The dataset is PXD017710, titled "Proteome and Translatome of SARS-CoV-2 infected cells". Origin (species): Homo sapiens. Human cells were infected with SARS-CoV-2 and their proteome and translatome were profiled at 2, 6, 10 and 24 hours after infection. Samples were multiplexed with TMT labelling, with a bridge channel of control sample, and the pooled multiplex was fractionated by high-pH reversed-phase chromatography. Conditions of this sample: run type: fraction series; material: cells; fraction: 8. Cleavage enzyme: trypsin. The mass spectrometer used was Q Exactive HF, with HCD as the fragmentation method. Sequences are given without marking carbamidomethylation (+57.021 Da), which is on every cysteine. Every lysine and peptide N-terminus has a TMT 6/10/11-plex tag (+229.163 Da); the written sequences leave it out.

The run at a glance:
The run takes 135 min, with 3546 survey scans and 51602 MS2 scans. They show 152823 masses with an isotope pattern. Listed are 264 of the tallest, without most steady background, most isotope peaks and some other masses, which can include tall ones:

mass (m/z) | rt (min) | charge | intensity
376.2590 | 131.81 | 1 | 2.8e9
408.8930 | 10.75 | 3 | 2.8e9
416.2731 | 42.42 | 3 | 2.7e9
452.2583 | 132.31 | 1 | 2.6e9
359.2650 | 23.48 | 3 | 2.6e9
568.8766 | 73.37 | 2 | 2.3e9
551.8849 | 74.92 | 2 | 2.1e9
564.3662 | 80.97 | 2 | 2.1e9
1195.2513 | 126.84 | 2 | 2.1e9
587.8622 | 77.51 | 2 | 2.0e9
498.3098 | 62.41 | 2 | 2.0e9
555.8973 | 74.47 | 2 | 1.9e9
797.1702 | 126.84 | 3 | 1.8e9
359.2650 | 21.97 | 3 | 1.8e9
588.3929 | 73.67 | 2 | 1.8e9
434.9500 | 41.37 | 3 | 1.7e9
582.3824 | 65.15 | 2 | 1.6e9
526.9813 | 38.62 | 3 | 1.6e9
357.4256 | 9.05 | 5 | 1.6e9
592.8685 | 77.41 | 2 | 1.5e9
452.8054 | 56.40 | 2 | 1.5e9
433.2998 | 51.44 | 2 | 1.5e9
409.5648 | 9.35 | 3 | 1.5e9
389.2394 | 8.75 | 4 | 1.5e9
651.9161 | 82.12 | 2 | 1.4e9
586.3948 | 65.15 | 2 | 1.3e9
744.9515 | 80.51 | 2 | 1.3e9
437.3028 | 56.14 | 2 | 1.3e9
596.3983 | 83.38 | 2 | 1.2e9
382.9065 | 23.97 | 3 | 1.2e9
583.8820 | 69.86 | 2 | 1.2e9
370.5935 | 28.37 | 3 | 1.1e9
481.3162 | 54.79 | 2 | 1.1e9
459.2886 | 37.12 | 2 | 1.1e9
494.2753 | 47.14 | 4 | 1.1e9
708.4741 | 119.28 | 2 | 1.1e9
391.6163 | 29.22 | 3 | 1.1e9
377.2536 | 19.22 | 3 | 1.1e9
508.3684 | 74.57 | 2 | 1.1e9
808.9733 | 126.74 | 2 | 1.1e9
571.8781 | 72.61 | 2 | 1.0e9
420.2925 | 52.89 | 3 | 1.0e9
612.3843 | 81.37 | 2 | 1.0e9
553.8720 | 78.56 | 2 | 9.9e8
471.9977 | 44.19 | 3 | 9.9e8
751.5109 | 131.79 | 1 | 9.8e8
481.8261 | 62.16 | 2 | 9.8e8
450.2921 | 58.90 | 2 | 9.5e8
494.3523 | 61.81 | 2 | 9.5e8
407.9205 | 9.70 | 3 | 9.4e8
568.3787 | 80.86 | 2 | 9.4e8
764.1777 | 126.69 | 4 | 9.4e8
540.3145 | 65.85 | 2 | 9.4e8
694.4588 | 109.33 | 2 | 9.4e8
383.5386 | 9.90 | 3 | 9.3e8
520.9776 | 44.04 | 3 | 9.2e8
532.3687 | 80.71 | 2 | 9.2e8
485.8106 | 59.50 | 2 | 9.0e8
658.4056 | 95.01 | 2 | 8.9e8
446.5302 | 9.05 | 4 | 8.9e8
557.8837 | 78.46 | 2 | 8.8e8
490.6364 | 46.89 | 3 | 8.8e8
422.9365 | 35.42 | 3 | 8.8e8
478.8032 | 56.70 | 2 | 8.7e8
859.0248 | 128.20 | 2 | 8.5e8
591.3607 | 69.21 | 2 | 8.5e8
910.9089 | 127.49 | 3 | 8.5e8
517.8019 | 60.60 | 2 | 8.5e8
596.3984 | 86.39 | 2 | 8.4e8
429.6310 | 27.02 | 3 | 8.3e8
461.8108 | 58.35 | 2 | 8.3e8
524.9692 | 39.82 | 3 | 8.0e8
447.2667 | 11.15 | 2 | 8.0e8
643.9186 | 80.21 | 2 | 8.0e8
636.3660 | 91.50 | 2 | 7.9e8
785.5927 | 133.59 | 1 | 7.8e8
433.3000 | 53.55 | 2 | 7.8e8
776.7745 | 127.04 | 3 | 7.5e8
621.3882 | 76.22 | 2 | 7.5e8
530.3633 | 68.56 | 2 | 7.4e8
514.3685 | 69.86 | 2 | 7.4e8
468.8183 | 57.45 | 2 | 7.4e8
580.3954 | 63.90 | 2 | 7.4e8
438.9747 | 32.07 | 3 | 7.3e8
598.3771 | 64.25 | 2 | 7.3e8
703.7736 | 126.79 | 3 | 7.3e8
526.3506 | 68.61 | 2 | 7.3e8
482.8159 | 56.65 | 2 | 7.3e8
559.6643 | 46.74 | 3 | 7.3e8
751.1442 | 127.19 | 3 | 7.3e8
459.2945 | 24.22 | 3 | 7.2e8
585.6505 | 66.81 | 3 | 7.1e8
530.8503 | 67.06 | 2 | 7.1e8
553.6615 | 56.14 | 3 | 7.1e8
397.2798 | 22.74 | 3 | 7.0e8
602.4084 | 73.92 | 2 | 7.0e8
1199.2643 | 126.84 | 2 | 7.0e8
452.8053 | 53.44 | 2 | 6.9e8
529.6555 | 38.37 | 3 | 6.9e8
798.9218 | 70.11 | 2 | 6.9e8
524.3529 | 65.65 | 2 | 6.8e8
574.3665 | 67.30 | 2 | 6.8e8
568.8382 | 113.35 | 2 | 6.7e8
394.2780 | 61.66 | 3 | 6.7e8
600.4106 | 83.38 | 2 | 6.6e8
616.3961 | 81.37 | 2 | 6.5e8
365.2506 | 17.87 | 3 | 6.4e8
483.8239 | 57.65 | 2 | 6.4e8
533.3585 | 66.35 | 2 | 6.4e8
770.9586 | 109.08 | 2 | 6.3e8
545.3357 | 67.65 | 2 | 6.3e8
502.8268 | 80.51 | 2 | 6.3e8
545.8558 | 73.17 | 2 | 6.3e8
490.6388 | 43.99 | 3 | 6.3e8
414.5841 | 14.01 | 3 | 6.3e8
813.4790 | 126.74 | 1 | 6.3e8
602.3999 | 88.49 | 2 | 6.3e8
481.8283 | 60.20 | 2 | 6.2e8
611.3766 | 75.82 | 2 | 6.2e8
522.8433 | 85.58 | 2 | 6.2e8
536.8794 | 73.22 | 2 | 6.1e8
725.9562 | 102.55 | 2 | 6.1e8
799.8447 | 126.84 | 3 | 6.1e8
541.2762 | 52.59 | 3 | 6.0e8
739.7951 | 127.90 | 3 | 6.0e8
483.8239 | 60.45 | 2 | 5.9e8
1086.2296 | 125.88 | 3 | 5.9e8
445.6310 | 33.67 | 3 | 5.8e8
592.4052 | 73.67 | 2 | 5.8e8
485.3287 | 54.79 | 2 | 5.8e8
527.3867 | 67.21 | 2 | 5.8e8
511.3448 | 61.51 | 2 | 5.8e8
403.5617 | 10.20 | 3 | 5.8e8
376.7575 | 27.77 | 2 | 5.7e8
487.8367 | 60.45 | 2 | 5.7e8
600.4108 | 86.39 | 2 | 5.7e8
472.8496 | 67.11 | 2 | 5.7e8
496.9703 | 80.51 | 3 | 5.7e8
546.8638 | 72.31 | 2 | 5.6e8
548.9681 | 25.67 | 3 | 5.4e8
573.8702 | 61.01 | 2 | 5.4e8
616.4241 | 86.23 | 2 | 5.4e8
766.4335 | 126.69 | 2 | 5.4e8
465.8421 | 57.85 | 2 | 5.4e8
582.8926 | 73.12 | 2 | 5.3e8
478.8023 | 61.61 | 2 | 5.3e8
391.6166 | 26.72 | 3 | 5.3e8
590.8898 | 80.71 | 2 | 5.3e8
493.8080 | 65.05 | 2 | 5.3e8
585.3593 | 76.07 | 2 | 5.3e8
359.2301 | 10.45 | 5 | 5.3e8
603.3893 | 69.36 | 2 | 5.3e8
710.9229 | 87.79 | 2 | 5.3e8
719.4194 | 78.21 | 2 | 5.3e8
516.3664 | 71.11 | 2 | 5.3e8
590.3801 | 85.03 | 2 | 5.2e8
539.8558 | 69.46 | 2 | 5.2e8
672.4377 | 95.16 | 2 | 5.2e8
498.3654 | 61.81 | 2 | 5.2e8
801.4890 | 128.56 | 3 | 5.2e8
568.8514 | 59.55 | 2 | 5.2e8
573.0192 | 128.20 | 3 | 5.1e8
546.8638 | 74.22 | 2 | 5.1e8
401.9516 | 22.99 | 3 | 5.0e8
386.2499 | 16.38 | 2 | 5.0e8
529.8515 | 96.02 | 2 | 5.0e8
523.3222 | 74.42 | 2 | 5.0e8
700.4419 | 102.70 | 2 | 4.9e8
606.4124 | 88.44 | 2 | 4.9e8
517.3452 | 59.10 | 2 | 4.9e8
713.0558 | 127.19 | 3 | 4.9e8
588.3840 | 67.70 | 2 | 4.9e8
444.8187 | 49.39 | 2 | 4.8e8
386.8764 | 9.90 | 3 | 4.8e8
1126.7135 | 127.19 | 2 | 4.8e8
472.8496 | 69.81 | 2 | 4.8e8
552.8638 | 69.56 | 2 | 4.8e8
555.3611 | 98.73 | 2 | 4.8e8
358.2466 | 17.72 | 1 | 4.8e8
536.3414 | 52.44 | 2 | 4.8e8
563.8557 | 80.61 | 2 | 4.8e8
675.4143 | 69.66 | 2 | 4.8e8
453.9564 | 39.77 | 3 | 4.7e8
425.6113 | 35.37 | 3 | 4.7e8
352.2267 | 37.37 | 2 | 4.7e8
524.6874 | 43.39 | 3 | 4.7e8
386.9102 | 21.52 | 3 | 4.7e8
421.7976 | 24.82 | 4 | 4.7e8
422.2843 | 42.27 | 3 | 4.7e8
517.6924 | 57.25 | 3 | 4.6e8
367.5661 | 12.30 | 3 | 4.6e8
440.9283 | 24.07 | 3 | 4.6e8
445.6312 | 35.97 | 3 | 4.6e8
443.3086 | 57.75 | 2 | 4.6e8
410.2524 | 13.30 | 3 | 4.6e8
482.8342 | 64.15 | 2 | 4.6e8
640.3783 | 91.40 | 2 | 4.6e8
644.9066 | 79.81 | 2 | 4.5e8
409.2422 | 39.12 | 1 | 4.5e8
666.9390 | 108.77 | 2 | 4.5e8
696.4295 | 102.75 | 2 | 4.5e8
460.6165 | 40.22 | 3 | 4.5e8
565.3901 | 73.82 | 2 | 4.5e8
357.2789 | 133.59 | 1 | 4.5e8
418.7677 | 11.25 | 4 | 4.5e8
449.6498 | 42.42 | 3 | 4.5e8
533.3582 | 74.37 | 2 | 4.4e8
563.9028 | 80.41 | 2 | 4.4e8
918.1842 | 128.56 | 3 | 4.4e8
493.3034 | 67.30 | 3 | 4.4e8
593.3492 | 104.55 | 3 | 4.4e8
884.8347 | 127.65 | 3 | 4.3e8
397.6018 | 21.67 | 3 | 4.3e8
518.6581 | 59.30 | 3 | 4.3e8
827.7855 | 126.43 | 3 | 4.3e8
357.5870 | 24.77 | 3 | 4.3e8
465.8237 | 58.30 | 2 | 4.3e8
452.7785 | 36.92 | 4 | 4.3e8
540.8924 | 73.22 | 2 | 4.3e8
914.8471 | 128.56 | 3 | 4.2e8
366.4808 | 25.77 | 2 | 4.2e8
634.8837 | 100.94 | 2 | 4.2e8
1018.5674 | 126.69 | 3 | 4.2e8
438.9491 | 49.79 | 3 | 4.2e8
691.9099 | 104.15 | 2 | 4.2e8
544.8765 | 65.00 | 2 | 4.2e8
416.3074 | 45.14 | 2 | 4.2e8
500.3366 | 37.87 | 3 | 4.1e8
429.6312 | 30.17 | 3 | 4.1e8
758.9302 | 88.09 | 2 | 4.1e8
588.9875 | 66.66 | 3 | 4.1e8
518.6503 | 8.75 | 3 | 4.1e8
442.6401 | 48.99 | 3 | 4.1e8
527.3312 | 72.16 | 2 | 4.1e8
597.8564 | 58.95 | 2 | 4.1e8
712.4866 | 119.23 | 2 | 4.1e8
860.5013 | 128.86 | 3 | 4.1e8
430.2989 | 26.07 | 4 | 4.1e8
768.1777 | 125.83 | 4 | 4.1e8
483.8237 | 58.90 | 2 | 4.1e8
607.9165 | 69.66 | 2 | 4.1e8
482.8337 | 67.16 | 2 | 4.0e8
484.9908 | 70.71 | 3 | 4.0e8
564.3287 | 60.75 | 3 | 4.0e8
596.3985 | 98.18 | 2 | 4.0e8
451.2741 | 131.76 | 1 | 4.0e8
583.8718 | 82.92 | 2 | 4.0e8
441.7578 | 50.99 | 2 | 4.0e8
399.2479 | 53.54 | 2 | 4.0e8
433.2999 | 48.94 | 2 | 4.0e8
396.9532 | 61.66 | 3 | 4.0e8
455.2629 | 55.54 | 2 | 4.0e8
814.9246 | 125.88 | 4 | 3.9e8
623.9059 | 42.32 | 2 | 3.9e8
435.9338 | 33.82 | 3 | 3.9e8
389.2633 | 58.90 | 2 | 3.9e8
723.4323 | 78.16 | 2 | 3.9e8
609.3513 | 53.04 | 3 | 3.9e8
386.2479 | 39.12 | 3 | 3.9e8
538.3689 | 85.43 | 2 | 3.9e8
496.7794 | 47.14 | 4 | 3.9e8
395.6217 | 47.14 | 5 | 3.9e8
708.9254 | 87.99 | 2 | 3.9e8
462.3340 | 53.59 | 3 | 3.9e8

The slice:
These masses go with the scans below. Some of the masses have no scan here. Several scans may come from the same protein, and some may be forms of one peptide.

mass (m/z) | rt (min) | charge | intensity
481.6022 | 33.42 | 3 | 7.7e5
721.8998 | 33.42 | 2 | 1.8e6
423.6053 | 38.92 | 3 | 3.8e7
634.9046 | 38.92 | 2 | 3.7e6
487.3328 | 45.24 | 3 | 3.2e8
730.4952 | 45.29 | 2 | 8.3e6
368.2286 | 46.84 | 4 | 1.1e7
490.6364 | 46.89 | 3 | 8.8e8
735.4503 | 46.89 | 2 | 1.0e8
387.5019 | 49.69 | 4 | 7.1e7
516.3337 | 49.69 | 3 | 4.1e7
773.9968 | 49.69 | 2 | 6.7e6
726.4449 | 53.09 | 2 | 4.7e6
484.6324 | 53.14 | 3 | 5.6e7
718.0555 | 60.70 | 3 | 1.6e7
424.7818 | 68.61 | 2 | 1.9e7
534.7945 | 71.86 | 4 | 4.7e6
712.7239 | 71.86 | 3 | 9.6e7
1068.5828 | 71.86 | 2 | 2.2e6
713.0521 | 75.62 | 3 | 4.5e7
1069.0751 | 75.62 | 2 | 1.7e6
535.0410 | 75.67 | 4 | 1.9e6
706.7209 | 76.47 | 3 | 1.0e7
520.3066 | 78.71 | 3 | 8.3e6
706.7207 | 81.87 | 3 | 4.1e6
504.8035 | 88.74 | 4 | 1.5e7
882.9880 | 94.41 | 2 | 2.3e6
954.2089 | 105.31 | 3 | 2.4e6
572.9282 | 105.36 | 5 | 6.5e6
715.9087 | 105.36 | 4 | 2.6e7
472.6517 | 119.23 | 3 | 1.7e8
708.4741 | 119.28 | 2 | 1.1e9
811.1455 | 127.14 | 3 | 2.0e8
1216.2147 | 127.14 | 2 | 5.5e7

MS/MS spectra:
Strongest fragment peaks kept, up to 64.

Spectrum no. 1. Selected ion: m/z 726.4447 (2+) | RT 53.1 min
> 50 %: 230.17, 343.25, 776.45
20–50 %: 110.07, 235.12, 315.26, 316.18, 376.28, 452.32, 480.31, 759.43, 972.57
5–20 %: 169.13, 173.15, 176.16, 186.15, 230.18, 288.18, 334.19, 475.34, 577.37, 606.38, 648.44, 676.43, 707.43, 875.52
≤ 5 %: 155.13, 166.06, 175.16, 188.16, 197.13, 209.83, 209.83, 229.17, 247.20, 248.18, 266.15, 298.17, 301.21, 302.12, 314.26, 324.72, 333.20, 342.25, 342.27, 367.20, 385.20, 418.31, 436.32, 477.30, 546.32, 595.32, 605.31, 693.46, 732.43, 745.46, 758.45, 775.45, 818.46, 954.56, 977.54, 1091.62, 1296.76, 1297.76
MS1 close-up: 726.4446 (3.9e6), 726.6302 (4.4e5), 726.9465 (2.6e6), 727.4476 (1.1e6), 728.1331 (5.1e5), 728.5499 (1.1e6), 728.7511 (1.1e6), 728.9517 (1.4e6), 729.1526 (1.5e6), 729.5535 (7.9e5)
Proposed peptides:
1) IHPVS(-h2o)TMVK | 0.90
From: L-lactate dehydrogenase B chain (LDHB, P07195)
Assigned peaks:
- 376.28: y1
- 475.34: y2
- 606.38: y3
- 707.43: y4
- 776.45: y5
- 875.52: y6
- 972.57: y7
- 343.25: b1
- 480.31: b2
- 577.37: b3
- 676.43: b4
- 745.46: b5
- 977.54: b7
- 758.45: y5-H2O
- 759.43: y5-NH3
- 954.56: y7-H2O
- 1091.62: y8-H2O
- 546.32: y8-H2O^2+
- 315.26: a1
- 452.32: a2
- 648.44: a4
- 169.13: PV-CO internal
- 197.13: PV internal
- 235.12: HP internal
- 266.15: PVS(-h2o) internal
- 302.12: S(-h2o)TM internal
- 334.19: HPV internal
- 367.20: PVS(-h2o)T internal
- 110.07: Imm-H
- 230.17: whole tag

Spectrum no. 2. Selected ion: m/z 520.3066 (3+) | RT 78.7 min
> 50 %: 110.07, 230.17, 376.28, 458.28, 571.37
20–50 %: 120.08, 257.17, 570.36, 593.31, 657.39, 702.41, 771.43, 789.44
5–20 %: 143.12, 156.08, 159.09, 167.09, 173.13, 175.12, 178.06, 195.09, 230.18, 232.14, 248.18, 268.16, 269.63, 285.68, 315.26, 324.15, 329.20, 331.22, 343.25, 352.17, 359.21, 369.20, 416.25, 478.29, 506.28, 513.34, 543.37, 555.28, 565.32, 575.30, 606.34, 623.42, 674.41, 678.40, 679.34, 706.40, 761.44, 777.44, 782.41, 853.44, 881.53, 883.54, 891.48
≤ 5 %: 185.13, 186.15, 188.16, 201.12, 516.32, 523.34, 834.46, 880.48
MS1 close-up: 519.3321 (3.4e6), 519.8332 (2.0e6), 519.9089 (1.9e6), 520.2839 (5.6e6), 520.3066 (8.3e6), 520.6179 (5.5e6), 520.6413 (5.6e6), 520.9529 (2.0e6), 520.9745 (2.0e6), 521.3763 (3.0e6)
Proposed peptides:
1) IDLMSISGHK | 0.99
From: Cysteine desulfurase (NFS1, Q9Y697)
Assigned peaks:
- 376.28: y1
- 513.34: y2
- 257.17: y2^2+
- 570.36: y3
- 285.68: y3^2+
- 657.39: y4
- 329.20: y4^2+
- 343.25: b1
- 458.28: b2
- 571.37: b3
- 702.41: b4
- 789.44: b5
- 771.43: b5-H2O
- 315.26: a1
- 543.37: a3
- 674.41: a4
- 761.44: a5
- 167.09: GH-CO internal
- 173.13: SI-CO internal
- 195.09: GH internal
- 201.12: SI internal
- 110.07: Imm-H
- 230.17: whole tag
Likely also present: EFSLAGGIWHGR/3 at m/z 520.28, with y1 175.12, y2 232.14, y3 369.20, b2 506.28, y4 555.28, b3 593.31, b4 706.40, b5 777.44, y7 782.41, b6 834.46, y8 853.44, b7 891.48

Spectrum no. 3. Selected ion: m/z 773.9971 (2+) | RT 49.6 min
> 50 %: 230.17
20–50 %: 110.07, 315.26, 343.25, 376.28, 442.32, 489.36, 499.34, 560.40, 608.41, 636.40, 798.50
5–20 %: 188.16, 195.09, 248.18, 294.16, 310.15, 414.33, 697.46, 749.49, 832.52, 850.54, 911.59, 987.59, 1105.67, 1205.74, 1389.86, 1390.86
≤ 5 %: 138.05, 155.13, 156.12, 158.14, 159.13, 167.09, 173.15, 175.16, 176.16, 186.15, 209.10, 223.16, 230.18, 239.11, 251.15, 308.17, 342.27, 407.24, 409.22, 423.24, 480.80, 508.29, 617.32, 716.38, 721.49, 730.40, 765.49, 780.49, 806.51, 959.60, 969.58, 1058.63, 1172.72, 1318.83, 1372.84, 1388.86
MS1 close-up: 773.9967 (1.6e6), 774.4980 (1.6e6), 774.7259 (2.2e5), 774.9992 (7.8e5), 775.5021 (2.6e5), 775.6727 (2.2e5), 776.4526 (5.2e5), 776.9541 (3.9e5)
Proposed peptides:
1) IVGHLTHALK | 0.99
From: Acetyl-CoA acetyltransferase, mitochondrial (ACAT1, P24752)
Assigned peaks:
- 376.28: y1
- 489.36: y2
- 560.40: y3
- 697.46: y4
- 798.50: y5
- 911.59: y6
- 1105.67: y8
- 343.25: b1
- 442.32: b2
- 499.34: b3
- 636.40: b4
- 749.49: b5
- 850.54: b6
- 987.59: b7
- 1058.63: b8
- 780.49: y5-H2O
- 832.52: b6-H2O
- 969.58: b7-H2O
- 315.26: a1
- 414.33: a2
- 608.41: a4
- 721.49: a5
- 959.60: a7
- 167.09: GH-CO internal
- 195.09: GH internal
- 209.10: HA internal
- 223.16: HL-CO internal
- 239.11: TH internal
- 251.15: HL internal
- 294.16: VGH internal
- 308.17: GHL internal
- 310.15: THA internal
- 407.24: VGHL internal
- 409.22: GHLT internal
- 423.24: LTHA internal
- 110.07: Imm-H
- 230.17: whole tag

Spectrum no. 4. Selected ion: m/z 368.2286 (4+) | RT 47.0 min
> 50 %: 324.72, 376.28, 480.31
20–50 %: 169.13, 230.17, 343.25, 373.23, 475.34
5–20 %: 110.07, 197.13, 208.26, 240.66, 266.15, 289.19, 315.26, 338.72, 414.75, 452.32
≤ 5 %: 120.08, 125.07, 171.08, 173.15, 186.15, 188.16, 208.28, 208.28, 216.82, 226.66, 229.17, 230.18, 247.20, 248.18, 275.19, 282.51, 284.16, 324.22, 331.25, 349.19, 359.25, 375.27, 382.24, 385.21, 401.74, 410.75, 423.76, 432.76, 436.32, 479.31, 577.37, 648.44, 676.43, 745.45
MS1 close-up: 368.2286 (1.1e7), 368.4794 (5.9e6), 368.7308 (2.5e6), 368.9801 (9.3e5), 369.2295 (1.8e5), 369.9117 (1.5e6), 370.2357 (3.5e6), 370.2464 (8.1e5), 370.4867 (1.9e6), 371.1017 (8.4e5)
Compared with scan 1, this peptide measures about 18.01 Da heavier. The peaks in common include that scan's b1, b2, b3, b4, y1 and y2.
Proposed peptides:
1) IHPVSTMVK | 0.99
From: L-lactate dehydrogenase B chain (LDHB, P07195)
Assigned peaks:
- 376.28: y1
- 475.34: y2
- 343.25: b1
- 480.31: b2
- 240.66: b2^2+
- 577.37: b3
- 289.19: b3^2+
- 676.43: b4
- 338.72: b4^2+
- 382.24: b5^2+
- 432.76: b6^2+
- 359.25: y1-NH3
- 745.45: b5-H2O
- 373.23: b5-H2O^2+
- 423.76: b6-H2O^2+
- 315.26: a1
- 452.32: a2
- 648.44: a4
- 169.13: PV-CO internal
- 197.13: PV internal
- 266.15: PVS-H2O internal
- 284.16: PVS internal
- 385.21: PVST internal
- 110.07: Imm-H
- 230.17: whole tag

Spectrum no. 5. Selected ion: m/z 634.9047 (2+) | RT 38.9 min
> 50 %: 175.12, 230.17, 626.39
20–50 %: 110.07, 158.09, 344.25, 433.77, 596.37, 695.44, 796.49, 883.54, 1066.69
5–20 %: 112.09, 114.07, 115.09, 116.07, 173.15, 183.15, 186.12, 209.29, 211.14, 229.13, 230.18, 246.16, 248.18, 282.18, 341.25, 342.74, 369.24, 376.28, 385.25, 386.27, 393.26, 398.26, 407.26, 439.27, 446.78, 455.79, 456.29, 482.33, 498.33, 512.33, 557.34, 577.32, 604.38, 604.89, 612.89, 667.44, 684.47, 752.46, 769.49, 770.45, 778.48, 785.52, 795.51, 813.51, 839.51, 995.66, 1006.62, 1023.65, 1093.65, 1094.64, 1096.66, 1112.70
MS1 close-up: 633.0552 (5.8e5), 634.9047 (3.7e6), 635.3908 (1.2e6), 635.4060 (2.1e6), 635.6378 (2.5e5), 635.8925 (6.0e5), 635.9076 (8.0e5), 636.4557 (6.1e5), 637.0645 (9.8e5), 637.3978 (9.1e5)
Proposed peptides:
1) RLNVTPLAR | 0.99
From: Acetyl-CoA acetyltransferase, mitochondrial (ACAT1, P24752)
Assigned peaks:
- 175.12: y1
- 246.16: y2
- 456.29: y4
- 557.34: y5
- 770.45: y7
- 883.54: y8
- 386.27: b1
- 813.51: b5
- 407.26: b5^2+
- 455.79: b6^2+
- 1023.65: b7
- 512.33: b7^2+
- 158.09: y1-NH3
- 229.13: y2-NH3
- 439.27: y4-NH3
- 482.33: b2-NH3
- 596.37: b3-NH3
- 695.44: b4-NH3
- 795.51: b5-H2O
- 796.49: b5-NH3
- 398.26: b5-H2O^2+
- 446.78: b6-H2O^2+
- 1006.62: b7-NH3
- 785.52: a5
- 995.66: a7
- 626.39: parent-NH3^2+
- 183.15: PL-CO internal
- 211.14: PL internal
- 282.18: PLA internal
- 112.09: Imm-R-NH3
- 230.17: whole tag

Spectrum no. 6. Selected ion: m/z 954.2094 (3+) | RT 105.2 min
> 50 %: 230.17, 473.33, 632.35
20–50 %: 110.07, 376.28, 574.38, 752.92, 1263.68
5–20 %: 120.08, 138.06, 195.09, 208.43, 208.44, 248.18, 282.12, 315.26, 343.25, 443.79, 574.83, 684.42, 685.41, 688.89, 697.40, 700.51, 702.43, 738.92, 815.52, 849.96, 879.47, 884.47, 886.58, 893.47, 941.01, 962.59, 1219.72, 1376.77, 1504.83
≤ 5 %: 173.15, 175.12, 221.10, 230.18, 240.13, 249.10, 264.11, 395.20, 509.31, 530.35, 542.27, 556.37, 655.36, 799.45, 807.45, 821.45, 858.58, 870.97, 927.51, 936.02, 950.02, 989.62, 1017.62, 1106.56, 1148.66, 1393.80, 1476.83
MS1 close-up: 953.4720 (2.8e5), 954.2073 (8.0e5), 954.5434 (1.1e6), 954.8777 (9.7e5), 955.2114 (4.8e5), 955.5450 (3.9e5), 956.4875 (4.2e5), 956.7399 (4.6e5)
Proposed peptides:
1) LKGEMMDLQHGSLFLQTPK | 0.99
From: L-lactate dehydrogenase B chain (LDHB, P07195)
Assigned peaks:
- 376.28: y1
- 473.33: y2
- 574.38: y3
- 702.43: y4
- 815.52: y5
- 962.59: y6
- 1219.72: y9
- 343.25: b1
- 700.51: b2
- 886.58: b4
- 443.79: b4^2+
- 1017.62: b5
- 509.31: b5^2+
- 1148.66: b6
- 574.83: b6^2+
- 1263.68: b7
- 632.35: b7^2+
- 1376.77: b8
- 688.89: b8^2+
- 1504.83: b9
- 752.92: b9^2+
- 821.45: b10^2+
- 849.96: b11^2+
- 893.47: b12^2+
- 950.02: b13^2+
- 556.37: y3-H2O
- 684.42: y4-H2O
- 685.41: y4-NH3
- 884.47: b12-H2O^2+
- 941.01: b13-H2O^2+
- 315.26: a1
- 858.58: a4
- 989.62: a5
- 1476.83: a9
- 195.09: HG internal
- 264.11: HGS-H2O internal
- 282.12: HGS internal
- 395.20: HGSL internal
- 110.07: Imm-H
- 120.08: Imm-F
- 230.17: whole tag

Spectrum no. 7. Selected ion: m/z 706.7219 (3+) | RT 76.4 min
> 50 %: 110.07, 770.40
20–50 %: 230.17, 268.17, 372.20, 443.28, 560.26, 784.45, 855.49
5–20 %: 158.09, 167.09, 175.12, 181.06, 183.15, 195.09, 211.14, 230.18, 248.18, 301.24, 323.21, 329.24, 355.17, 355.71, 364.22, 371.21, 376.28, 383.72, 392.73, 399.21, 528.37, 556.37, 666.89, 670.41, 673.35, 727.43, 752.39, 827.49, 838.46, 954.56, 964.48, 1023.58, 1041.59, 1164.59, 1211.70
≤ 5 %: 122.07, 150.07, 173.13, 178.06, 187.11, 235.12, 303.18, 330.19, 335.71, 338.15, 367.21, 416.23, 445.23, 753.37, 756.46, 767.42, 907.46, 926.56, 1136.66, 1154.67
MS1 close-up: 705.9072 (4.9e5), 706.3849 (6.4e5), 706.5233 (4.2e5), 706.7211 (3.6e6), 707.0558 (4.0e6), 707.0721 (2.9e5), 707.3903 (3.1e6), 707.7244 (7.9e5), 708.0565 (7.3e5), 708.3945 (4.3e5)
Proposed peptides:
1) VNINGGAVSLGHPIGMS(-h2o)GAR | 0.90
From: Acetyl-CoA acetyltransferase, mitochondrial (ACAT1, P24752)
Assigned peaks:
- 175.12: y1
- 303.18: y3
- 372.20: y4
- 560.26: y6
- 673.35: y7
- 770.40: y8
- 907.46: y9
- 964.48: y10
- 1164.59: y12
- 329.24: b1
- 443.28: b2
- 556.37: b3
- 670.41: b4
- 727.43: b5
- 784.45: b6
- 855.49: b7
- 954.56: b8
- 1041.59: b9
- 1154.67: b10
- 1211.70: b11
- 158.09: y1-NH3
- 355.17: y4-NH3
- 752.39: y8-H2O
- 753.37: y8-NH3
- 445.23: y9-H2O^2+
- 767.42: b6-NH3
- 838.46: b7-NH3
- 1023.58: b9-H2O
- 1136.66: b10-H2O
- 301.24: a1
- 528.37: a3
- 756.46: a6
- 827.49: a7
- 926.56: a8
- 167.09: GH-CO internal
- 183.15: PI-CO internal
- 187.11: VS internal
- 195.09: GH internal
- 211.14: PI internal
- 235.12: HP internal
- 268.17: PIG internal
- 399.21: PIGM internal
- 110.07: Imm-H
- 230.17: whole tag

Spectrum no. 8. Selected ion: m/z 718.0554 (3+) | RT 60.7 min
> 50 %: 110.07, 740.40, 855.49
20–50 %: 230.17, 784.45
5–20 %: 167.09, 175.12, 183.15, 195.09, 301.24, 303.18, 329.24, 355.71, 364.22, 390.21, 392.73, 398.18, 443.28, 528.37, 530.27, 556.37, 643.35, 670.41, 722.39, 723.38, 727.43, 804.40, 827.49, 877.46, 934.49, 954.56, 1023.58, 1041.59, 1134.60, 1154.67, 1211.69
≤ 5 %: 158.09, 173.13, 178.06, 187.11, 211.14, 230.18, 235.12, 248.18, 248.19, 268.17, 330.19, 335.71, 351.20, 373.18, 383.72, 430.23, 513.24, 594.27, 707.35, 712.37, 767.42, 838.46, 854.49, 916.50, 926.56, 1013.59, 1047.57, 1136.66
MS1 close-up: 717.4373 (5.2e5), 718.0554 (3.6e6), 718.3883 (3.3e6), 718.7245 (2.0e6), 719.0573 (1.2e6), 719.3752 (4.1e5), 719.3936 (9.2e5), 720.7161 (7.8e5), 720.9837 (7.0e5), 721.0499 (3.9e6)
Compared with scan 7, this peptide measures about 34.00 Da heavier. Shared peaks include scan 7's b6, b7, b8, b9, b10, b11, y1 and y3. Moved by the same mass: scan 7's y6 to 594.27, y7 to 707.35, y8 to 804.40.
Proposed peptides:
1) VNINGGAVSLGHPIGM(ox)SGAR | 0.99
From: Acetyl-CoA acetyltransferase, mitochondrial (ACAT1, P24752)
Assigned peaks:
- 175.12: y1
- 303.18: y3
- 390.21: y4
- 594.27: y6
- 707.35: y7
- 804.40: y8
- 329.24: b1
- 443.28: b2
- 556.37: b3
- 670.41: b4
- 727.43: b5
- 784.45: b6
- 855.49: b7
- 954.56: b8
- 1041.59: b9
- 1154.67: b10
- 1211.69: b11
- 158.09: y1-NH3
- 373.18: y4-NH3
- 530.27: y6-CH4SO
- 643.35: y7-CH4SO
- 740.40: y8-CH4SO
- 877.46: y9-CH4SO
- 934.49: y10-CH4SO
- 1047.57: y11-CH4SO
- 1134.60: y12-CH4SO
- 767.42: b6-NH3
- 838.46: b7-NH3
- 1023.58: b9-H2O
- 1136.66: b10-H2O
- 301.24: a1
- 528.37: a3
- 827.49: a7
- 926.56: a8
- 1013.59: a9
- 712.37: parent-NH3^3+
- 167.09: GH-CO internal
- 183.15: PI-CO internal
- 187.11: VS internal
- 195.09: GH internal
- 211.14: PI internal
- 235.12: HP internal
- 268.17: PIG internal
- 110.07: Imm-H
- 230.17: whole tag

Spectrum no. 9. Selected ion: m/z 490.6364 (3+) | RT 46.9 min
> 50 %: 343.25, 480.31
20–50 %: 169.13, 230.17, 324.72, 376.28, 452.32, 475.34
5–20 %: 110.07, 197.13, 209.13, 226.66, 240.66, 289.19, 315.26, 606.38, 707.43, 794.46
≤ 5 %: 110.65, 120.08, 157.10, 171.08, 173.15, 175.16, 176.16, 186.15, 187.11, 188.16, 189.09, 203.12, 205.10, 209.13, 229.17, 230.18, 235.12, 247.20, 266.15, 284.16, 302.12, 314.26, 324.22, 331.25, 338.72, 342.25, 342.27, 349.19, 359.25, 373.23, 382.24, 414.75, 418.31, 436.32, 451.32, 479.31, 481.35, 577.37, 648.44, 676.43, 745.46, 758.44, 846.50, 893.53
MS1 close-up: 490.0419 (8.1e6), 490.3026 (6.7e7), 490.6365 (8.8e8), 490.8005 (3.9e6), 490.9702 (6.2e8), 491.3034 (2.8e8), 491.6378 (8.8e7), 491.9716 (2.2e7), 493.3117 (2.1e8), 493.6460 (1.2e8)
Same neutral mass as scan 4, at another charge and at about the same time. Shared peaks include scan 4's b2^2+, b3, b3^2+, b4, b4^2+, b5^2+, y1 and y2.
Proposed peptides:
1) IHPVSTMVK | 0.99
From: L-lactate dehydrogenase B chain (LDHB, P07195)
Assigned peaks:
- 376.28: y1
- 475.34: y2
- 606.38: y3
- 707.43: y4
- 794.46: y5
- 893.53: y6
- 343.25: b1
- 480.31: b2
- 240.66: b2^2+
- 577.37: b3
- 289.19: b3^2+
- 676.43: b4
- 338.72: b4^2+
- 382.24: b5^2+
- 359.25: y1-NH3
- 745.46: b5-H2O
- 373.23: b5-H2O^2+
- 846.50: b6-H2O
- 315.26: a1
- 452.32: a2
- 648.44: a4
- 169.13: PV-CO internal
- 171.08: ST-H2O internal
- 187.11: VS internal
- 189.09: ST internal
- 197.13: PV internal
- 235.12: HP internal
- 266.15: PVS-H2O internal
- 284.16: PVS internal
- 110.07: Imm-H
- 230.17: whole tag

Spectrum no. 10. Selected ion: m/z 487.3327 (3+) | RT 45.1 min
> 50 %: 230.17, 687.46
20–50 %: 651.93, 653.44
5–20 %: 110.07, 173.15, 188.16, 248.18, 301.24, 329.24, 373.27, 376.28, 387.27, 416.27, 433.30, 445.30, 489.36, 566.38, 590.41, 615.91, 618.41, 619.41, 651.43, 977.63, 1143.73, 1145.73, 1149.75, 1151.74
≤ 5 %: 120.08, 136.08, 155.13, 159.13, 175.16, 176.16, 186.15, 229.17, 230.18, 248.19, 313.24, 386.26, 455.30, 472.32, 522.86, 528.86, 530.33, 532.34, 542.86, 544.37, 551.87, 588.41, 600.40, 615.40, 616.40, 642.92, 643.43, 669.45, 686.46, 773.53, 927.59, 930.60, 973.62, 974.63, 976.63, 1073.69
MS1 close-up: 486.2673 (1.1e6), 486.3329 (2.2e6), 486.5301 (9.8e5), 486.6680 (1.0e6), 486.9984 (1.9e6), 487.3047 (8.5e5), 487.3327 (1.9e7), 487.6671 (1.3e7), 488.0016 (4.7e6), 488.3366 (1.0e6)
Proposed peptides:
1) VSKPTLK | 0.99
From: Acetyl-CoA acetyltransferase, mitochondrial (ACAT1, P24752)
Assigned peaks:
- 376.28: y1
- 489.36: y2
- 590.41: y3
- 687.46: y4
- 522.86: y5^2+
- 566.38: y6^2+
- 329.24: b1
- 416.27: b2
- 773.53: b3
- 387.27: b3^2+
- 542.86: b6^2+
- 669.45: y4-H2O
- 301.24: a1
- 230.17: whole tag

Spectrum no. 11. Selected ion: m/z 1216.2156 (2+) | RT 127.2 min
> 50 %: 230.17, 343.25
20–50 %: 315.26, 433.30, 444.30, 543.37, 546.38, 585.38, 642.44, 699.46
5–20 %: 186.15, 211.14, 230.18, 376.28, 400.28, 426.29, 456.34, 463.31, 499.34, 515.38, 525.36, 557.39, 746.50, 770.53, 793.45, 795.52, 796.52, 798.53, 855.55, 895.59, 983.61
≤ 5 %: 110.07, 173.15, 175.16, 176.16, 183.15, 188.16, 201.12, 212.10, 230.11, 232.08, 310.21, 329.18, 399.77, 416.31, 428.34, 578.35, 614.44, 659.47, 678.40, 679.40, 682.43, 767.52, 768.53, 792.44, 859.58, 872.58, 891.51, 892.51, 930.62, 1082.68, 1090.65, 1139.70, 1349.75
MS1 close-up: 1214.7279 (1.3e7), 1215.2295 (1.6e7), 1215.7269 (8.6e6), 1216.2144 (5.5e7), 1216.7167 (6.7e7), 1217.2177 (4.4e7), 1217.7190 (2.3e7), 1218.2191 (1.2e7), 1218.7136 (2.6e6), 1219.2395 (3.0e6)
Proposed peptides:
1) ITVVGVGQVGMACAISILGK | 0.99
From: L-lactate dehydrogenase B chain (LDHB, P07195)
Assigned peaks:
- 376.28: y1
- 433.30: y2
- 546.38: y3
- 659.47: y4
- 746.50: y5
- 859.58: y6
- 930.62: y7
- 1090.65: y8
- 1349.75: y11
- 343.25: b1
- 444.30: b2
- 543.37: b3
- 642.44: b4
- 699.46: b5
- 798.53: b6
- 855.55: b7
- 983.61: b8
- 1082.68: b9
- 1139.70: b10
- 426.29: b2-H2O
- 525.36: b3-H2O
- 315.26: a1
- 416.31: a2
- 515.38: a3
- 614.44: a4
- 770.53: a6
- 201.12: TV internal
- 232.08: AC internal
- 230.17: whole tag

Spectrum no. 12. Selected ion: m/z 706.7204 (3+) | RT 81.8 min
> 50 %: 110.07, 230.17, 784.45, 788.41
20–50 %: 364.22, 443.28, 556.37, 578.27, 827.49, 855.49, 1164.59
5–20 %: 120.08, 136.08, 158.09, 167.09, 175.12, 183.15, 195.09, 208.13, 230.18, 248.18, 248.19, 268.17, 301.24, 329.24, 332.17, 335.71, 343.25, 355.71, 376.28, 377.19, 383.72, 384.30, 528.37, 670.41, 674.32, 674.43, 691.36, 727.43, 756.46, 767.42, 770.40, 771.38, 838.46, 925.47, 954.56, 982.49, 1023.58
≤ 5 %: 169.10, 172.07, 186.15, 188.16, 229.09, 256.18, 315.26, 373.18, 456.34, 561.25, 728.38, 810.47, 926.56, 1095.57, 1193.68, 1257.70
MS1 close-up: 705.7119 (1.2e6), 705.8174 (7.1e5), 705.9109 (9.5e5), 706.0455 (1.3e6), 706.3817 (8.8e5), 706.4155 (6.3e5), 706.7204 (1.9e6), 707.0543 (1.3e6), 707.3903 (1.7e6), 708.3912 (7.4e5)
The same precursor as scan 7, but 5 min later. A modification may sit on another residue here, which would move the fragments between the two sites. Shared peaks include that scan's b3, b4, b5, b6, b7, b8, y1 and y12.
Proposed peptides:
1) VNINGGAVS(-h2o)LGHPIGMSGAR | 0.90
From: Acetyl-CoA acetyltransferase, mitochondrial (ACAT1, P24752)
Assigned peaks:
- 175.12: y1
- 578.27: y6
- 691.36: y7
- 788.41: y8
- 925.47: y9
- 982.49: y10
- 1095.57: y11
- 1164.59: y12
- 329.24: b1
- 443.28: b2
- 556.37: b3
- 670.41: b4
- 727.43: b5
- 784.45: b6
- 855.49: b7
- 954.56: b8
- 1023.58: b9
- 1193.68: b11
- 158.09: y1-NH3
- 373.18: y4-NH3
- 561.25: y6-NH3
- 770.40: y8-H2O
- 771.38: y8-NH3
- 767.42: b6-NH3
- 838.46: b7-NH3
- 301.24: a1
- 528.37: a3
- 756.46: a6
- 827.49: a7
- 926.56: a8
- 167.09: GH-CO internal
- 169.10: VS(-h2o) internal
- 172.07: NG internal
- 195.09: GH internal
- 229.09: NGG internal
- 268.17: PIG internal
- 377.19: S(-h2o)LGH internal
- 110.07: Imm-H
- 230.17: whole tag

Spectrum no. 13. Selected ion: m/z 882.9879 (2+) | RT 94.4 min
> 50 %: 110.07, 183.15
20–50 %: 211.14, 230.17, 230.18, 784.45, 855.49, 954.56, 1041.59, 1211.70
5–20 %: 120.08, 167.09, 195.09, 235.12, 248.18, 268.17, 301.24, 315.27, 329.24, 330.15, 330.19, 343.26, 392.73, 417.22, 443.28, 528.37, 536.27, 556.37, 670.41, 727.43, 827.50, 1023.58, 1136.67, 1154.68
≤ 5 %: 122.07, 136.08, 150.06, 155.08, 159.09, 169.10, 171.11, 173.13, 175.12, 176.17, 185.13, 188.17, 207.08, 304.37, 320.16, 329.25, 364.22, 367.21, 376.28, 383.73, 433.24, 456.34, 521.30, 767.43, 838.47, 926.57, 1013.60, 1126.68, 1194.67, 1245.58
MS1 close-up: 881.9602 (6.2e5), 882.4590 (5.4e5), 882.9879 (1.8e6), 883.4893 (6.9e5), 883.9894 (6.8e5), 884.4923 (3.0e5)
Compared with scan 12, this peptide measures about 353.18 Da lighter. Recurring here: scan 12's b1, b2, b3, b4, b5, b6, b7 and b8.
Proposed peptides:
1) VNINGGAVSLGHPIGM | 0.99
From: Acetyl-CoA acetyltransferase, mitochondrial (ACAT1, P24752)
Assigned peaks:
- 150.06: y1
- 207.08: y2
- 320.16: y3
- 417.22: y4
- 329.24: b1
- 443.28: b2
- 556.37: b3
- 670.41: b4
- 727.43: b5
- 784.45: b6
- 855.49: b7
- 954.56: b8
- 1041.59: b9
- 1154.68: b10
- 1211.70: b11
- 767.43: b6-NH3
- 838.47: b7-NH3
- 1023.58: b9-H2O
- 1136.67: b10-H2O
- 1194.67: b11-NH3
- 301.24: a1
- 528.37: a3
- 827.50: a7
- 926.57: a8
- 1013.60: a9
- 1126.68: a10
- 167.09: GH-CO internal
- 171.11: AV internal
- 183.15: PI-CO internal
- 195.09: GH internal
- 211.14: PI internal
- 235.12: HP internal
- 268.17: PIG internal
- 110.07: Imm-H
- 230.17: whole tag

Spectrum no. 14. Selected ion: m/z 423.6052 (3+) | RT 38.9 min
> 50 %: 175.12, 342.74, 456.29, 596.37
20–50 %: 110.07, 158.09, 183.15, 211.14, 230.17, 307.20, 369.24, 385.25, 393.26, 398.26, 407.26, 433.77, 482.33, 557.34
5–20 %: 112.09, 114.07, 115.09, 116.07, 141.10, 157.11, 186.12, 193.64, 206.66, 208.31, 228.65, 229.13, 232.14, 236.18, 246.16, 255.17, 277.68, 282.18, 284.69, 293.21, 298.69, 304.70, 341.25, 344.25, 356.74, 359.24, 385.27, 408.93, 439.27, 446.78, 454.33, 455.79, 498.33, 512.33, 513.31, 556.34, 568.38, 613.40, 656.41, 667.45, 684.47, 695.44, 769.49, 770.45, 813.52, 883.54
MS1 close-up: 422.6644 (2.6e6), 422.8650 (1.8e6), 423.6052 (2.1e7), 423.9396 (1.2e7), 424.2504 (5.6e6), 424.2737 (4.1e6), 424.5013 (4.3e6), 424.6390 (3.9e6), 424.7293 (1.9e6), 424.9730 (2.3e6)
Same neutral mass as scan 5, at another charge and at about the same time. The peaks in common include scan 5's b6^2+, b7^2+, y1, y2, y4, y5, y7 and y8.
Proposed peptides:
1) RLNVTPLAR | 0.99
From: Acetyl-CoA acetyltransferase, mitochondrial (ACAT1, P24752)
Assigned peaks:
- 175.12: y1
- 246.16: y2
- 359.24: y3
- 456.29: y4
- 228.65: y4^2+
- 557.34: y5
- 656.41: y6
- 770.45: y7
- 883.54: y8
- 193.64: b1^2+
- 613.40: b3
- 307.20: b3^2+
- 356.74: b4^2+
- 813.52: b5
- 407.26: b5^2+
- 455.79: b6^2+
- 512.33: b7^2+
- 157.11: y1-H2O
- 158.09: y1-NH3
- 229.13: y2-NH3
- 439.27: y4-NH3
- 482.33: b2-NH3
- 596.37: b3-NH3
- 298.69: b3-NH3^2+
- 695.44: b4-NH3
- 398.26: b5-H2O^2+
- 446.78: b6-H2O^2+
- 183.15: PL-CO internal
- 211.14: PL internal
- 282.18: PLA internal
- 112.09: Imm-R-NH3
- 230.17: whole tag

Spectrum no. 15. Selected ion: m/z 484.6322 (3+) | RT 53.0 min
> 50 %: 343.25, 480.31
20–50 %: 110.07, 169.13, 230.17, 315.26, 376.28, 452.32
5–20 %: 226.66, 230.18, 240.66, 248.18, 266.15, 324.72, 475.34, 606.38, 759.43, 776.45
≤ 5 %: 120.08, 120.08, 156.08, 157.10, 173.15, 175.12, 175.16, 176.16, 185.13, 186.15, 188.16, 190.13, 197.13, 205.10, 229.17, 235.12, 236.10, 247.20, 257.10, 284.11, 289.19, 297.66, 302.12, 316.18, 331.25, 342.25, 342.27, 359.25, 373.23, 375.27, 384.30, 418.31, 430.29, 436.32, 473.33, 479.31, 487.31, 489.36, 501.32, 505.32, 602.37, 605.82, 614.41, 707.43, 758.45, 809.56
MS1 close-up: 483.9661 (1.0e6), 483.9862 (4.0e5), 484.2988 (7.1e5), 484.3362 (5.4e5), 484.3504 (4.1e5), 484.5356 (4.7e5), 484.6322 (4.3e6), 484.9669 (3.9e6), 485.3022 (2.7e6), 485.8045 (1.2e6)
The same neutral mass as scan 1, in a different charge state and at about the same time. Shared peaks include that scan's b1, b2, y1, y2, y3, y4 and y5.
Proposed peptides:
1) IHPVS(-h2o)TMVK | 0.90
From: L-lactate dehydrogenase B chain (LDHB, P07195)
Assigned peaks:
- 376.28: y1
- 475.34: y2
- 606.38: y3
- 707.43: y4
- 776.45: y5
- 343.25: b1
- 480.31: b2
- 240.66: b2^2+
- 289.19: b3^2+
- 373.23: b5^2+
- 359.25: y1-NH3
- 758.45: y5-H2O
- 759.43: y5-NH3
- 315.26: a1
- 452.32: a2
- 169.13: PV-CO internal
- 197.13: PV internal
- 235.12: HP internal
- 266.15: PVS(-h2o) internal
- 284.11: S(-h2o)TM-H2O internal
- 302.12: S(-h2o)TM internal
- 110.07: Imm-H
- 230.17: whole tag

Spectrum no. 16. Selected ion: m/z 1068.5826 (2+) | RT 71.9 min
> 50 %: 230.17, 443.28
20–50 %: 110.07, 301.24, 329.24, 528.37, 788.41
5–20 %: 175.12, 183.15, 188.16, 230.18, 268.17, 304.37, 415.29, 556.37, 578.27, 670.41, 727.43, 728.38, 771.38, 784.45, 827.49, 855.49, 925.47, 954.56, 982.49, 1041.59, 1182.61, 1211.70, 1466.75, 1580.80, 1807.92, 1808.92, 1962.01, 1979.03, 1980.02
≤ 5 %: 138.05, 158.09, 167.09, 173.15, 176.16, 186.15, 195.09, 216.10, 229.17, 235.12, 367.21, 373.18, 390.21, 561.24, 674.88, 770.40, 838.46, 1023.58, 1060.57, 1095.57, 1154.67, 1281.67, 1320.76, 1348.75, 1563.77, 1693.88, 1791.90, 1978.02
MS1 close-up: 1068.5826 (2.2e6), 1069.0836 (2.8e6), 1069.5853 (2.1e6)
Against scan 8, the neutral mass is about 15.99 Da lighter. The peaks in common include that scan's b6, b7, b8, b9, b10, b11, y1 and y4. Moved by the same mass: that scan's y6 to 578.27, y8 to 788.41.
Proposed peptides:
1) VNINGGAVSLGHPIGMSGAR | 0.99
From: Acetyl-CoA acetyltransferase, mitochondrial (ACAT1, P24752)
Assigned peaks:
- 175.12: y1
- 390.21: y4
- 578.27: y6
- 788.41: y8
- 925.47: y9
- 982.49: y10
- 1095.57: y11
- 1182.61: y12
- 1281.67: y13
- 1466.75: y16
- 1580.80: y17
- 1693.88: y18
- 1807.92: y19
- 329.24: b1
- 443.28: b2
- 556.37: b3
- 670.41: b4
- 727.43: b5
- 784.45: b6
- 855.49: b7
- 954.56: b8
- 1041.59: b9
- 1154.67: b10
- 1211.70: b11
- 1348.75: b12
- 674.88: b12^2+
- 158.09: y1-NH3
- 373.18: y4-NH3
- 561.24: y6-NH3
- 770.40: y8-H2O
- 771.38: y8-NH3
- 1563.77: y17-NH3
- 838.46: b7-NH3
- 1023.58: b9-H2O
- 301.24: a1
- 415.29: a2
- 528.37: a3
- 827.49: a7
- 1320.76: a12
- 167.09: GH-CO internal
- 195.09: GH internal
- 216.10: SGA internal
- 235.12: HP internal
- 268.17: PIG internal
- 110.07: Imm-H
- 230.17: whole tag
- 1808.92: y19 isotope

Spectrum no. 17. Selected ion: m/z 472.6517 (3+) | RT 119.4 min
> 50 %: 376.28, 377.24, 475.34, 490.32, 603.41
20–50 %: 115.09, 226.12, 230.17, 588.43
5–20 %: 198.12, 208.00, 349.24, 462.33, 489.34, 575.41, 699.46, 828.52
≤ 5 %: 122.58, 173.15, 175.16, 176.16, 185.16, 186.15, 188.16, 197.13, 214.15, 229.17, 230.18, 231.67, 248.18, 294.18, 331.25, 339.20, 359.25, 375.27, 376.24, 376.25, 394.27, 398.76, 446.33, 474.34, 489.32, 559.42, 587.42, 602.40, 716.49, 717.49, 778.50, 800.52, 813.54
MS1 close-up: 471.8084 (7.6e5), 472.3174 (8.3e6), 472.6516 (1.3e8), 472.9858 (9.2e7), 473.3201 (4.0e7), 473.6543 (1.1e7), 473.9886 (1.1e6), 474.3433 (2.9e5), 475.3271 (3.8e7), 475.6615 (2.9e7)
Proposed peptides:
1) FIIPQIVK | 0.99
From: L-lactate dehydrogenase B chain (LDHB, P07195)
Assigned peaks:
- 376.28: y1
- 475.34: y2
- 588.43: y3
- 716.49: y4
- 813.54: y5
- 377.24: b1
- 490.32: b2
- 603.41: b3
- 828.52: b5
- 359.25: y1-NH3
- 699.46: y4-NH3
- 398.76: y5-NH3^2+
- 349.24: a1
- 462.33: a2
- 575.41: a3
- 800.52: a5
- 198.12: PQ-CO internal
- 226.12: PQ internal
- 339.20: IPQ internal
- 230.17: whole tag

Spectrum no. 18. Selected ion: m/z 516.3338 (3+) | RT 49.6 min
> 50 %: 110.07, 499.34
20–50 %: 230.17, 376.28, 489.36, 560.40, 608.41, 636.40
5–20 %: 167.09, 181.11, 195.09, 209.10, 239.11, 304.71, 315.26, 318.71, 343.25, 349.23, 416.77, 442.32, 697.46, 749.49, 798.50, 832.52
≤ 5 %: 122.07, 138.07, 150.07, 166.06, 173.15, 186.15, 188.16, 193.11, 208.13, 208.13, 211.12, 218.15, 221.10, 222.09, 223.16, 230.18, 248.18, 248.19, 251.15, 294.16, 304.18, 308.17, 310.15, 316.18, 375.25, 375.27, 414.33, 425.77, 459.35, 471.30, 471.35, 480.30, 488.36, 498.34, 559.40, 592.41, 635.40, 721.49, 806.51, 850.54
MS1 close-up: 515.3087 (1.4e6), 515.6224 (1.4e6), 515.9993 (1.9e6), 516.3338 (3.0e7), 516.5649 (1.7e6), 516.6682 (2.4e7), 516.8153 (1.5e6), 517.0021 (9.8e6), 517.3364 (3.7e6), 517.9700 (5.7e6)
The same neutral mass as scan 3, at another charge and at about the same time. The peaks in common include scan 3's b4, b5, b6, y1, y2, y3, y4 and y5.
Proposed peptides:
1) IVGHLTHALK | 0.99
From: Acetyl-CoA acetyltransferase, mitochondrial (ACAT1, P24752)
Assigned peaks:
- 376.28: y1
- 489.36: y2
- 560.40: y3
- 697.46: y4
- 349.23: y4^2+
- 798.50: y5
- 343.25: b1
- 442.32: b2
- 499.34: b3
- 636.40: b4
- 318.71: b4^2+
- 749.49: b5
- 375.25: b5^2+
- 850.54: b6
- 425.77: b6^2+
- 832.52: b6-H2O
- 416.77: b6-H2O^2+
- 315.26: a1
- 414.33: a2
- 471.35: a3
- 608.41: a4
- 721.49: a5
- 167.09: GH-CO internal
- 181.11: HA-CO internal
- 195.09: GH internal
- 209.10: HA internal
- 211.12: TH-CO internal
- 221.10: TH-H2O internal
- 223.16: HL-CO internal
- 239.11: TH internal
- 251.15: HL internal
- 294.16: VGH internal
- 308.17: GHL internal
- 310.15: THA internal
- 110.07: Imm-H
- 230.17: whole tag

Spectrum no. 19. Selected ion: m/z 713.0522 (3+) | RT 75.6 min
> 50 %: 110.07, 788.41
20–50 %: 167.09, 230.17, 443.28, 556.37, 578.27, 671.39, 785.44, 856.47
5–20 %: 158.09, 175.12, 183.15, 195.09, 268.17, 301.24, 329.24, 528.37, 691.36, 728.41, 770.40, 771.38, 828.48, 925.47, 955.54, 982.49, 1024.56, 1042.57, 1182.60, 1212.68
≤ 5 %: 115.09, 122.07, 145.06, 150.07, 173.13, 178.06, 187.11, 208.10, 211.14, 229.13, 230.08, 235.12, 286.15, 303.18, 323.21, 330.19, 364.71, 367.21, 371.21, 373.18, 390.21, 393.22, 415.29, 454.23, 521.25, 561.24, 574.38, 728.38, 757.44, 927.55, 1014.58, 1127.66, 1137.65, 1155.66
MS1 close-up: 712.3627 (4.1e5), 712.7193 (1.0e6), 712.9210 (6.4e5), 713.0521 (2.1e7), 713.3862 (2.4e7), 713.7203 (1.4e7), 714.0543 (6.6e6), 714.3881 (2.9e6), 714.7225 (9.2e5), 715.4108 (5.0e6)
Against scan 16, the neutral mass is about 0.98 Da heavier. The peaks in common include scan 16's b3, y1, y4, y6, y8, y9, y10 and y12. Shifted by that mass: scan 16's b4 to 671.39, b5 to 728.41, b6 to 785.44, b7 to 856.47, b8 to 955.54.
Proposed peptides:
1) VNIN(deam)GGAVSLGHPIGMSGAR | 0.99
From: Acetyl-CoA acetyltransferase, mitochondrial (ACAT1, P24752)
Assigned peaks:
- 175.12: y1
- 303.18: y3
- 390.21: y4
- 521.25: y5
- 578.27: y6
- 691.36: y7
- 788.41: y8
- 925.47: y9
- 982.49: y10
- 1182.60: y12
- 329.24: b1
- 443.28: b2
- 556.37: b3
- 671.39: b4
- 728.41: b5
- 785.44: b6
- 856.47: b7
- 955.54: b8
- 1042.57: b9
- 1155.66: b10
- 1212.68: b11
- 158.09: y1-NH3
- 229.13: y2-NH3
- 286.15: y3-NH3
- 373.18: y4-NH3
- 561.24: y6-NH3
- 770.40: y8-H2O
- 771.38: y8-NH3
- 454.23: y9-H2O^2+
- 1024.56: b9-H2O
- 1137.65: b10-H2O
- 301.24: a1
- 415.29: a2
- 528.37: a3
- 757.44: a6
- 828.48: a7
- 927.55: a8
- 1014.58: a9
- 1127.66: a10
- 145.06: SG internal
- 167.09: GH-CO internal
- 183.15: PI-CO internal
- 187.11: VS internal
- 195.09: GH internal
- 211.14: PI internal
- 230.08: N(deam)GG internal
- 235.12: HP internal
- 268.17: PIG internal
- 110.07: Imm-H
- 230.17: whole tag

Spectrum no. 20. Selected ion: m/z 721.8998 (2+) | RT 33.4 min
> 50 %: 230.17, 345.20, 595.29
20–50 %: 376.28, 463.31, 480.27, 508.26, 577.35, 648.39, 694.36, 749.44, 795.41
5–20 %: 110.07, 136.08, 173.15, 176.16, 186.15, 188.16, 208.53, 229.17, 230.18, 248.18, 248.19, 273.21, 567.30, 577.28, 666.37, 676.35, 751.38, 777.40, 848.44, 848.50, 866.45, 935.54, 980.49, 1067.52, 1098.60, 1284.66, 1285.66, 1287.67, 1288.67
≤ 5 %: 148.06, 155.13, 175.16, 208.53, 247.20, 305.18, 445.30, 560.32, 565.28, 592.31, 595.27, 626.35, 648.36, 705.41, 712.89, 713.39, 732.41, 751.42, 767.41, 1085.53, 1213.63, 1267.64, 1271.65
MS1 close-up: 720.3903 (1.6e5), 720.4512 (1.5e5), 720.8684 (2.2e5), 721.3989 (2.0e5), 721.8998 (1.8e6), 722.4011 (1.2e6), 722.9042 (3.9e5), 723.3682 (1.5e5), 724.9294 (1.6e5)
Proposed peptides:
1) DYSVTANSK | 0.99
From: L-lactate dehydrogenase B chain (LDHB, P07195)
Assigned peaks:
- 376.28: y1
- 463.31: y2
- 577.35: y3
- 648.39: y4
- 749.44: y5
- 848.50: y6
- 935.54: y7
- 1098.60: y8
- 345.20: b1
- 508.26: b2
- 595.29: b3
- 694.36: b4
- 795.41: b5
- 866.45: b6
- 980.49: b7
- 1067.52: b8
- 445.30: y2-H2O
- 560.32: y3-NH3
- 732.41: y5-NH3
- 577.28: b3-H2O
- 676.35: b4-H2O
- 777.40: b5-H2O
- 848.44: b6-H2O
- 480.27: a2
- 567.30: a3
- 666.37: a4
- 767.41: a5
- 712.89: parent-H2O^2+
- 713.39: parent-NH3^2+
- 136.08: Imm-Y
- 230.17: whole tag

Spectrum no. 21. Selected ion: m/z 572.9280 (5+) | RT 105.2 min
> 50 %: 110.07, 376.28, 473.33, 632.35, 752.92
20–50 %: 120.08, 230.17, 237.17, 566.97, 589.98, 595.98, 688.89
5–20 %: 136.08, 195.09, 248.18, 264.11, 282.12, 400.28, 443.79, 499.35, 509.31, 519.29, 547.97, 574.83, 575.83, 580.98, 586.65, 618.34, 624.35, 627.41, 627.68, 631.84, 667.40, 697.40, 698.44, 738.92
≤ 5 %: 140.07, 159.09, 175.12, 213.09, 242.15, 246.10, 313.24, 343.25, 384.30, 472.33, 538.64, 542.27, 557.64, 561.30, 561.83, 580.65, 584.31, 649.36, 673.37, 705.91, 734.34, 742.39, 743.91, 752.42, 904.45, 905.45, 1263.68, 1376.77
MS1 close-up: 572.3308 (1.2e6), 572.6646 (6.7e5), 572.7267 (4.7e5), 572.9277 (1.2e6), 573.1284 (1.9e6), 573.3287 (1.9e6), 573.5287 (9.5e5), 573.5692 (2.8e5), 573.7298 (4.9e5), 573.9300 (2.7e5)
The same neutral mass as scan 6, in a different charge state and at about the same time. Shared peaks include scan 6's b6^2+, b7, b7^2+, b8, b8^2+, b9^2+, y1 and y2.
Proposed peptides:
1) LKGEMMDLQHGSLFLQTPK | 0.99
From: L-lactate dehydrogenase B chain (LDHB, P07195)
Assigned peaks:
- 376.28: y1
- 473.33: y2
- 237.17: y2^2+
- 343.25: b1
- 443.79: b4^2+
- 509.31: b5^2+
- 574.83: b6^2+
- 1263.68: b7
- 632.35: b7^2+
- 1376.77: b8
- 688.89: b8^2+
- 752.92: b9^2+
- 547.97: b10^3+
- 566.97: b11^3+
- 595.98: b12^3+
- 743.91: b9-H2O^2+
- 195.09: HG internal
- 242.15: LQ internal
- 264.11: HGS-H2O internal
- 282.12: HGS internal
- 110.07: Imm-H
- 120.08: Imm-F
- 230.17: whole tag

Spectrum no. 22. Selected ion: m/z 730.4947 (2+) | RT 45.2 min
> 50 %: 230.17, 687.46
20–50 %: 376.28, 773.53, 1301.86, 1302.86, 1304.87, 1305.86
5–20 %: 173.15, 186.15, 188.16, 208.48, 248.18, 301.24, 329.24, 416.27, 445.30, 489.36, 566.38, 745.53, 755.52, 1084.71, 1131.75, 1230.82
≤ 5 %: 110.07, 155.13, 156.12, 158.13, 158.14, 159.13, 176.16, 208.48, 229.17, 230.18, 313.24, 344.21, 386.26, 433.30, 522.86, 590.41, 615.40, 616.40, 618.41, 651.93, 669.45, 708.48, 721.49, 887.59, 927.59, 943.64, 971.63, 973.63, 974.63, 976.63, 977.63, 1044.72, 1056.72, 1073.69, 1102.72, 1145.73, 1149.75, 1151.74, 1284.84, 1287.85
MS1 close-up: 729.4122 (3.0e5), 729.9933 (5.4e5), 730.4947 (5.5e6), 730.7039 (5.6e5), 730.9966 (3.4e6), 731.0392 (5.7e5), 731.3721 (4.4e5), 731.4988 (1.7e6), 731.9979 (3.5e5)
Same neutral mass as scan 10, at another charge and at about the same time. Recurring here: that scan's b2, b3, y1, y2, y3, y4, y5^2+ and y6^2+.
Proposed peptides:
1) VSKPTLK | 0.99
From: Acetyl-CoA acetyltransferase, mitochondrial (ACAT1, P24752)
Assigned peaks:
- 376.28: y1
- 489.36: y2
- 590.41: y3
- 687.46: y4
- 1044.72: y5
- 522.86: y5^2+
- 1131.75: y6
- 566.38: y6^2+
- 329.24: b1
- 416.27: b2
- 773.53: b3
- 971.63: b5
- 1084.71: b6
- 669.45: y4-H2O
- 755.52: b3-H2O
- 301.24: a1
- 745.53: a3
- 943.64: a5
- 1056.72: a6
- 721.49: parent-H2O^2+
- 230.17: whole tag

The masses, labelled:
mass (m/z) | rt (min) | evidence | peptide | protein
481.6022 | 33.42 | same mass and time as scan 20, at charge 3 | DYSVTANSK | LDHB
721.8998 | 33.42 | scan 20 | DYSVTANSK | LDHB
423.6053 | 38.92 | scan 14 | RLNVTPLAR | ACAT1
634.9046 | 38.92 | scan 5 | RLNVTPLAR | ACAT1
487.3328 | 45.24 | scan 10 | VSKPTLK | ACAT1
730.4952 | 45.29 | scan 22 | VSKPTLK | ACAT1
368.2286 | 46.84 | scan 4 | IHPVSTMVK | LDHB
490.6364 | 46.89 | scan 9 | IHPVSTMVK | LDHB
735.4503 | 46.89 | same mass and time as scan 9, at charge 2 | IHPVSTMVK | LDHB
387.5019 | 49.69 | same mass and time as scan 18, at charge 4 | IVGHLTHALK | ACAT1
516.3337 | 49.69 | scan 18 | IVGHLTHALK | ACAT1
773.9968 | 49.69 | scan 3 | IVGHLTHALK | ACAT1
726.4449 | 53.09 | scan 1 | IHPVS(-h2o)TMVK | LDHB
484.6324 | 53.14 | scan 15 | IHPVS(-h2o)TMVK | LDHB
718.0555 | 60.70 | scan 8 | VNINGGAVSLGHPIGM(ox)SGAR | ACAT1
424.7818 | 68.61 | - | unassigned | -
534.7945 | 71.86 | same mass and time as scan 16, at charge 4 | VNINGGAVSLGHPIGMSGAR | ACAT1
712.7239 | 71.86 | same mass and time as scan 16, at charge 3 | VNINGGAVSLGHPIGMSGAR | ACAT1
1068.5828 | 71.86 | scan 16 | VNINGGAVSLGHPIGMSGAR | ACAT1
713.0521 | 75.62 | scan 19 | VNIN(deam)GGAVSLGHPIGMSGAR | ACAT1
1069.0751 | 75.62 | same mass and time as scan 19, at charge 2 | VNIN(deam)GGAVSLGHPIGMSGAR | ACAT1
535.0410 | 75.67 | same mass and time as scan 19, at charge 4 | VNIN(deam)GGAVSLGHPIGMSGAR | ACAT1
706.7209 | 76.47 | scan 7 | VNINGGAVSLGHPIGMS(-h2o)GAR | ACAT1
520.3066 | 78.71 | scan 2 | IDLMSISGHK | NFS1
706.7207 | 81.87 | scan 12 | VNINGGAVS(-h2o)LGHPIGMSGAR | ACAT1
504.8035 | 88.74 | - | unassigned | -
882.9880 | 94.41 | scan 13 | VNINGGAVSLGHPIGM | ACAT1
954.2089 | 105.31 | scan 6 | LKGEMMDLQHGSLFLQTPK | LDHB
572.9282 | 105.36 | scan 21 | LKGEMMDLQHGSLFLQTPK | LDHB
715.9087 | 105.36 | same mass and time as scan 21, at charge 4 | LKGEMMDLQHGSLFLQTPK | LDHB
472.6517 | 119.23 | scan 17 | FIIPQIVK | LDHB
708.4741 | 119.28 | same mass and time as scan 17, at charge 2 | FIIPQIVK | LDHB
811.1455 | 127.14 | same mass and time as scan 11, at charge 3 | ITVVGVGQVGMACAISILGK | LDHB
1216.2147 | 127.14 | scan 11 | ITVVGVGQVGMACAISILGK | LDHB

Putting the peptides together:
- Scans 1, 4, 6, 9, 11, 15, 17, 20 and 21: 5 peptides of L-lactate dehydrogenase B chain (LDHB, P07195). These scans cover residues 24-43, 59-77, 83-91, 120-127 and 271-279 of its 334 residues.
- Scans 3, 5, 7, 8, 10, 12, 13, 14, 16, 18, 19 and 22: 5 peptides of Acetyl-CoA acetyltransferase, mitochondrial (ACAT1, P24752). These scans cover residues 34-40, 303-311 and 374-403 of its 427 residues.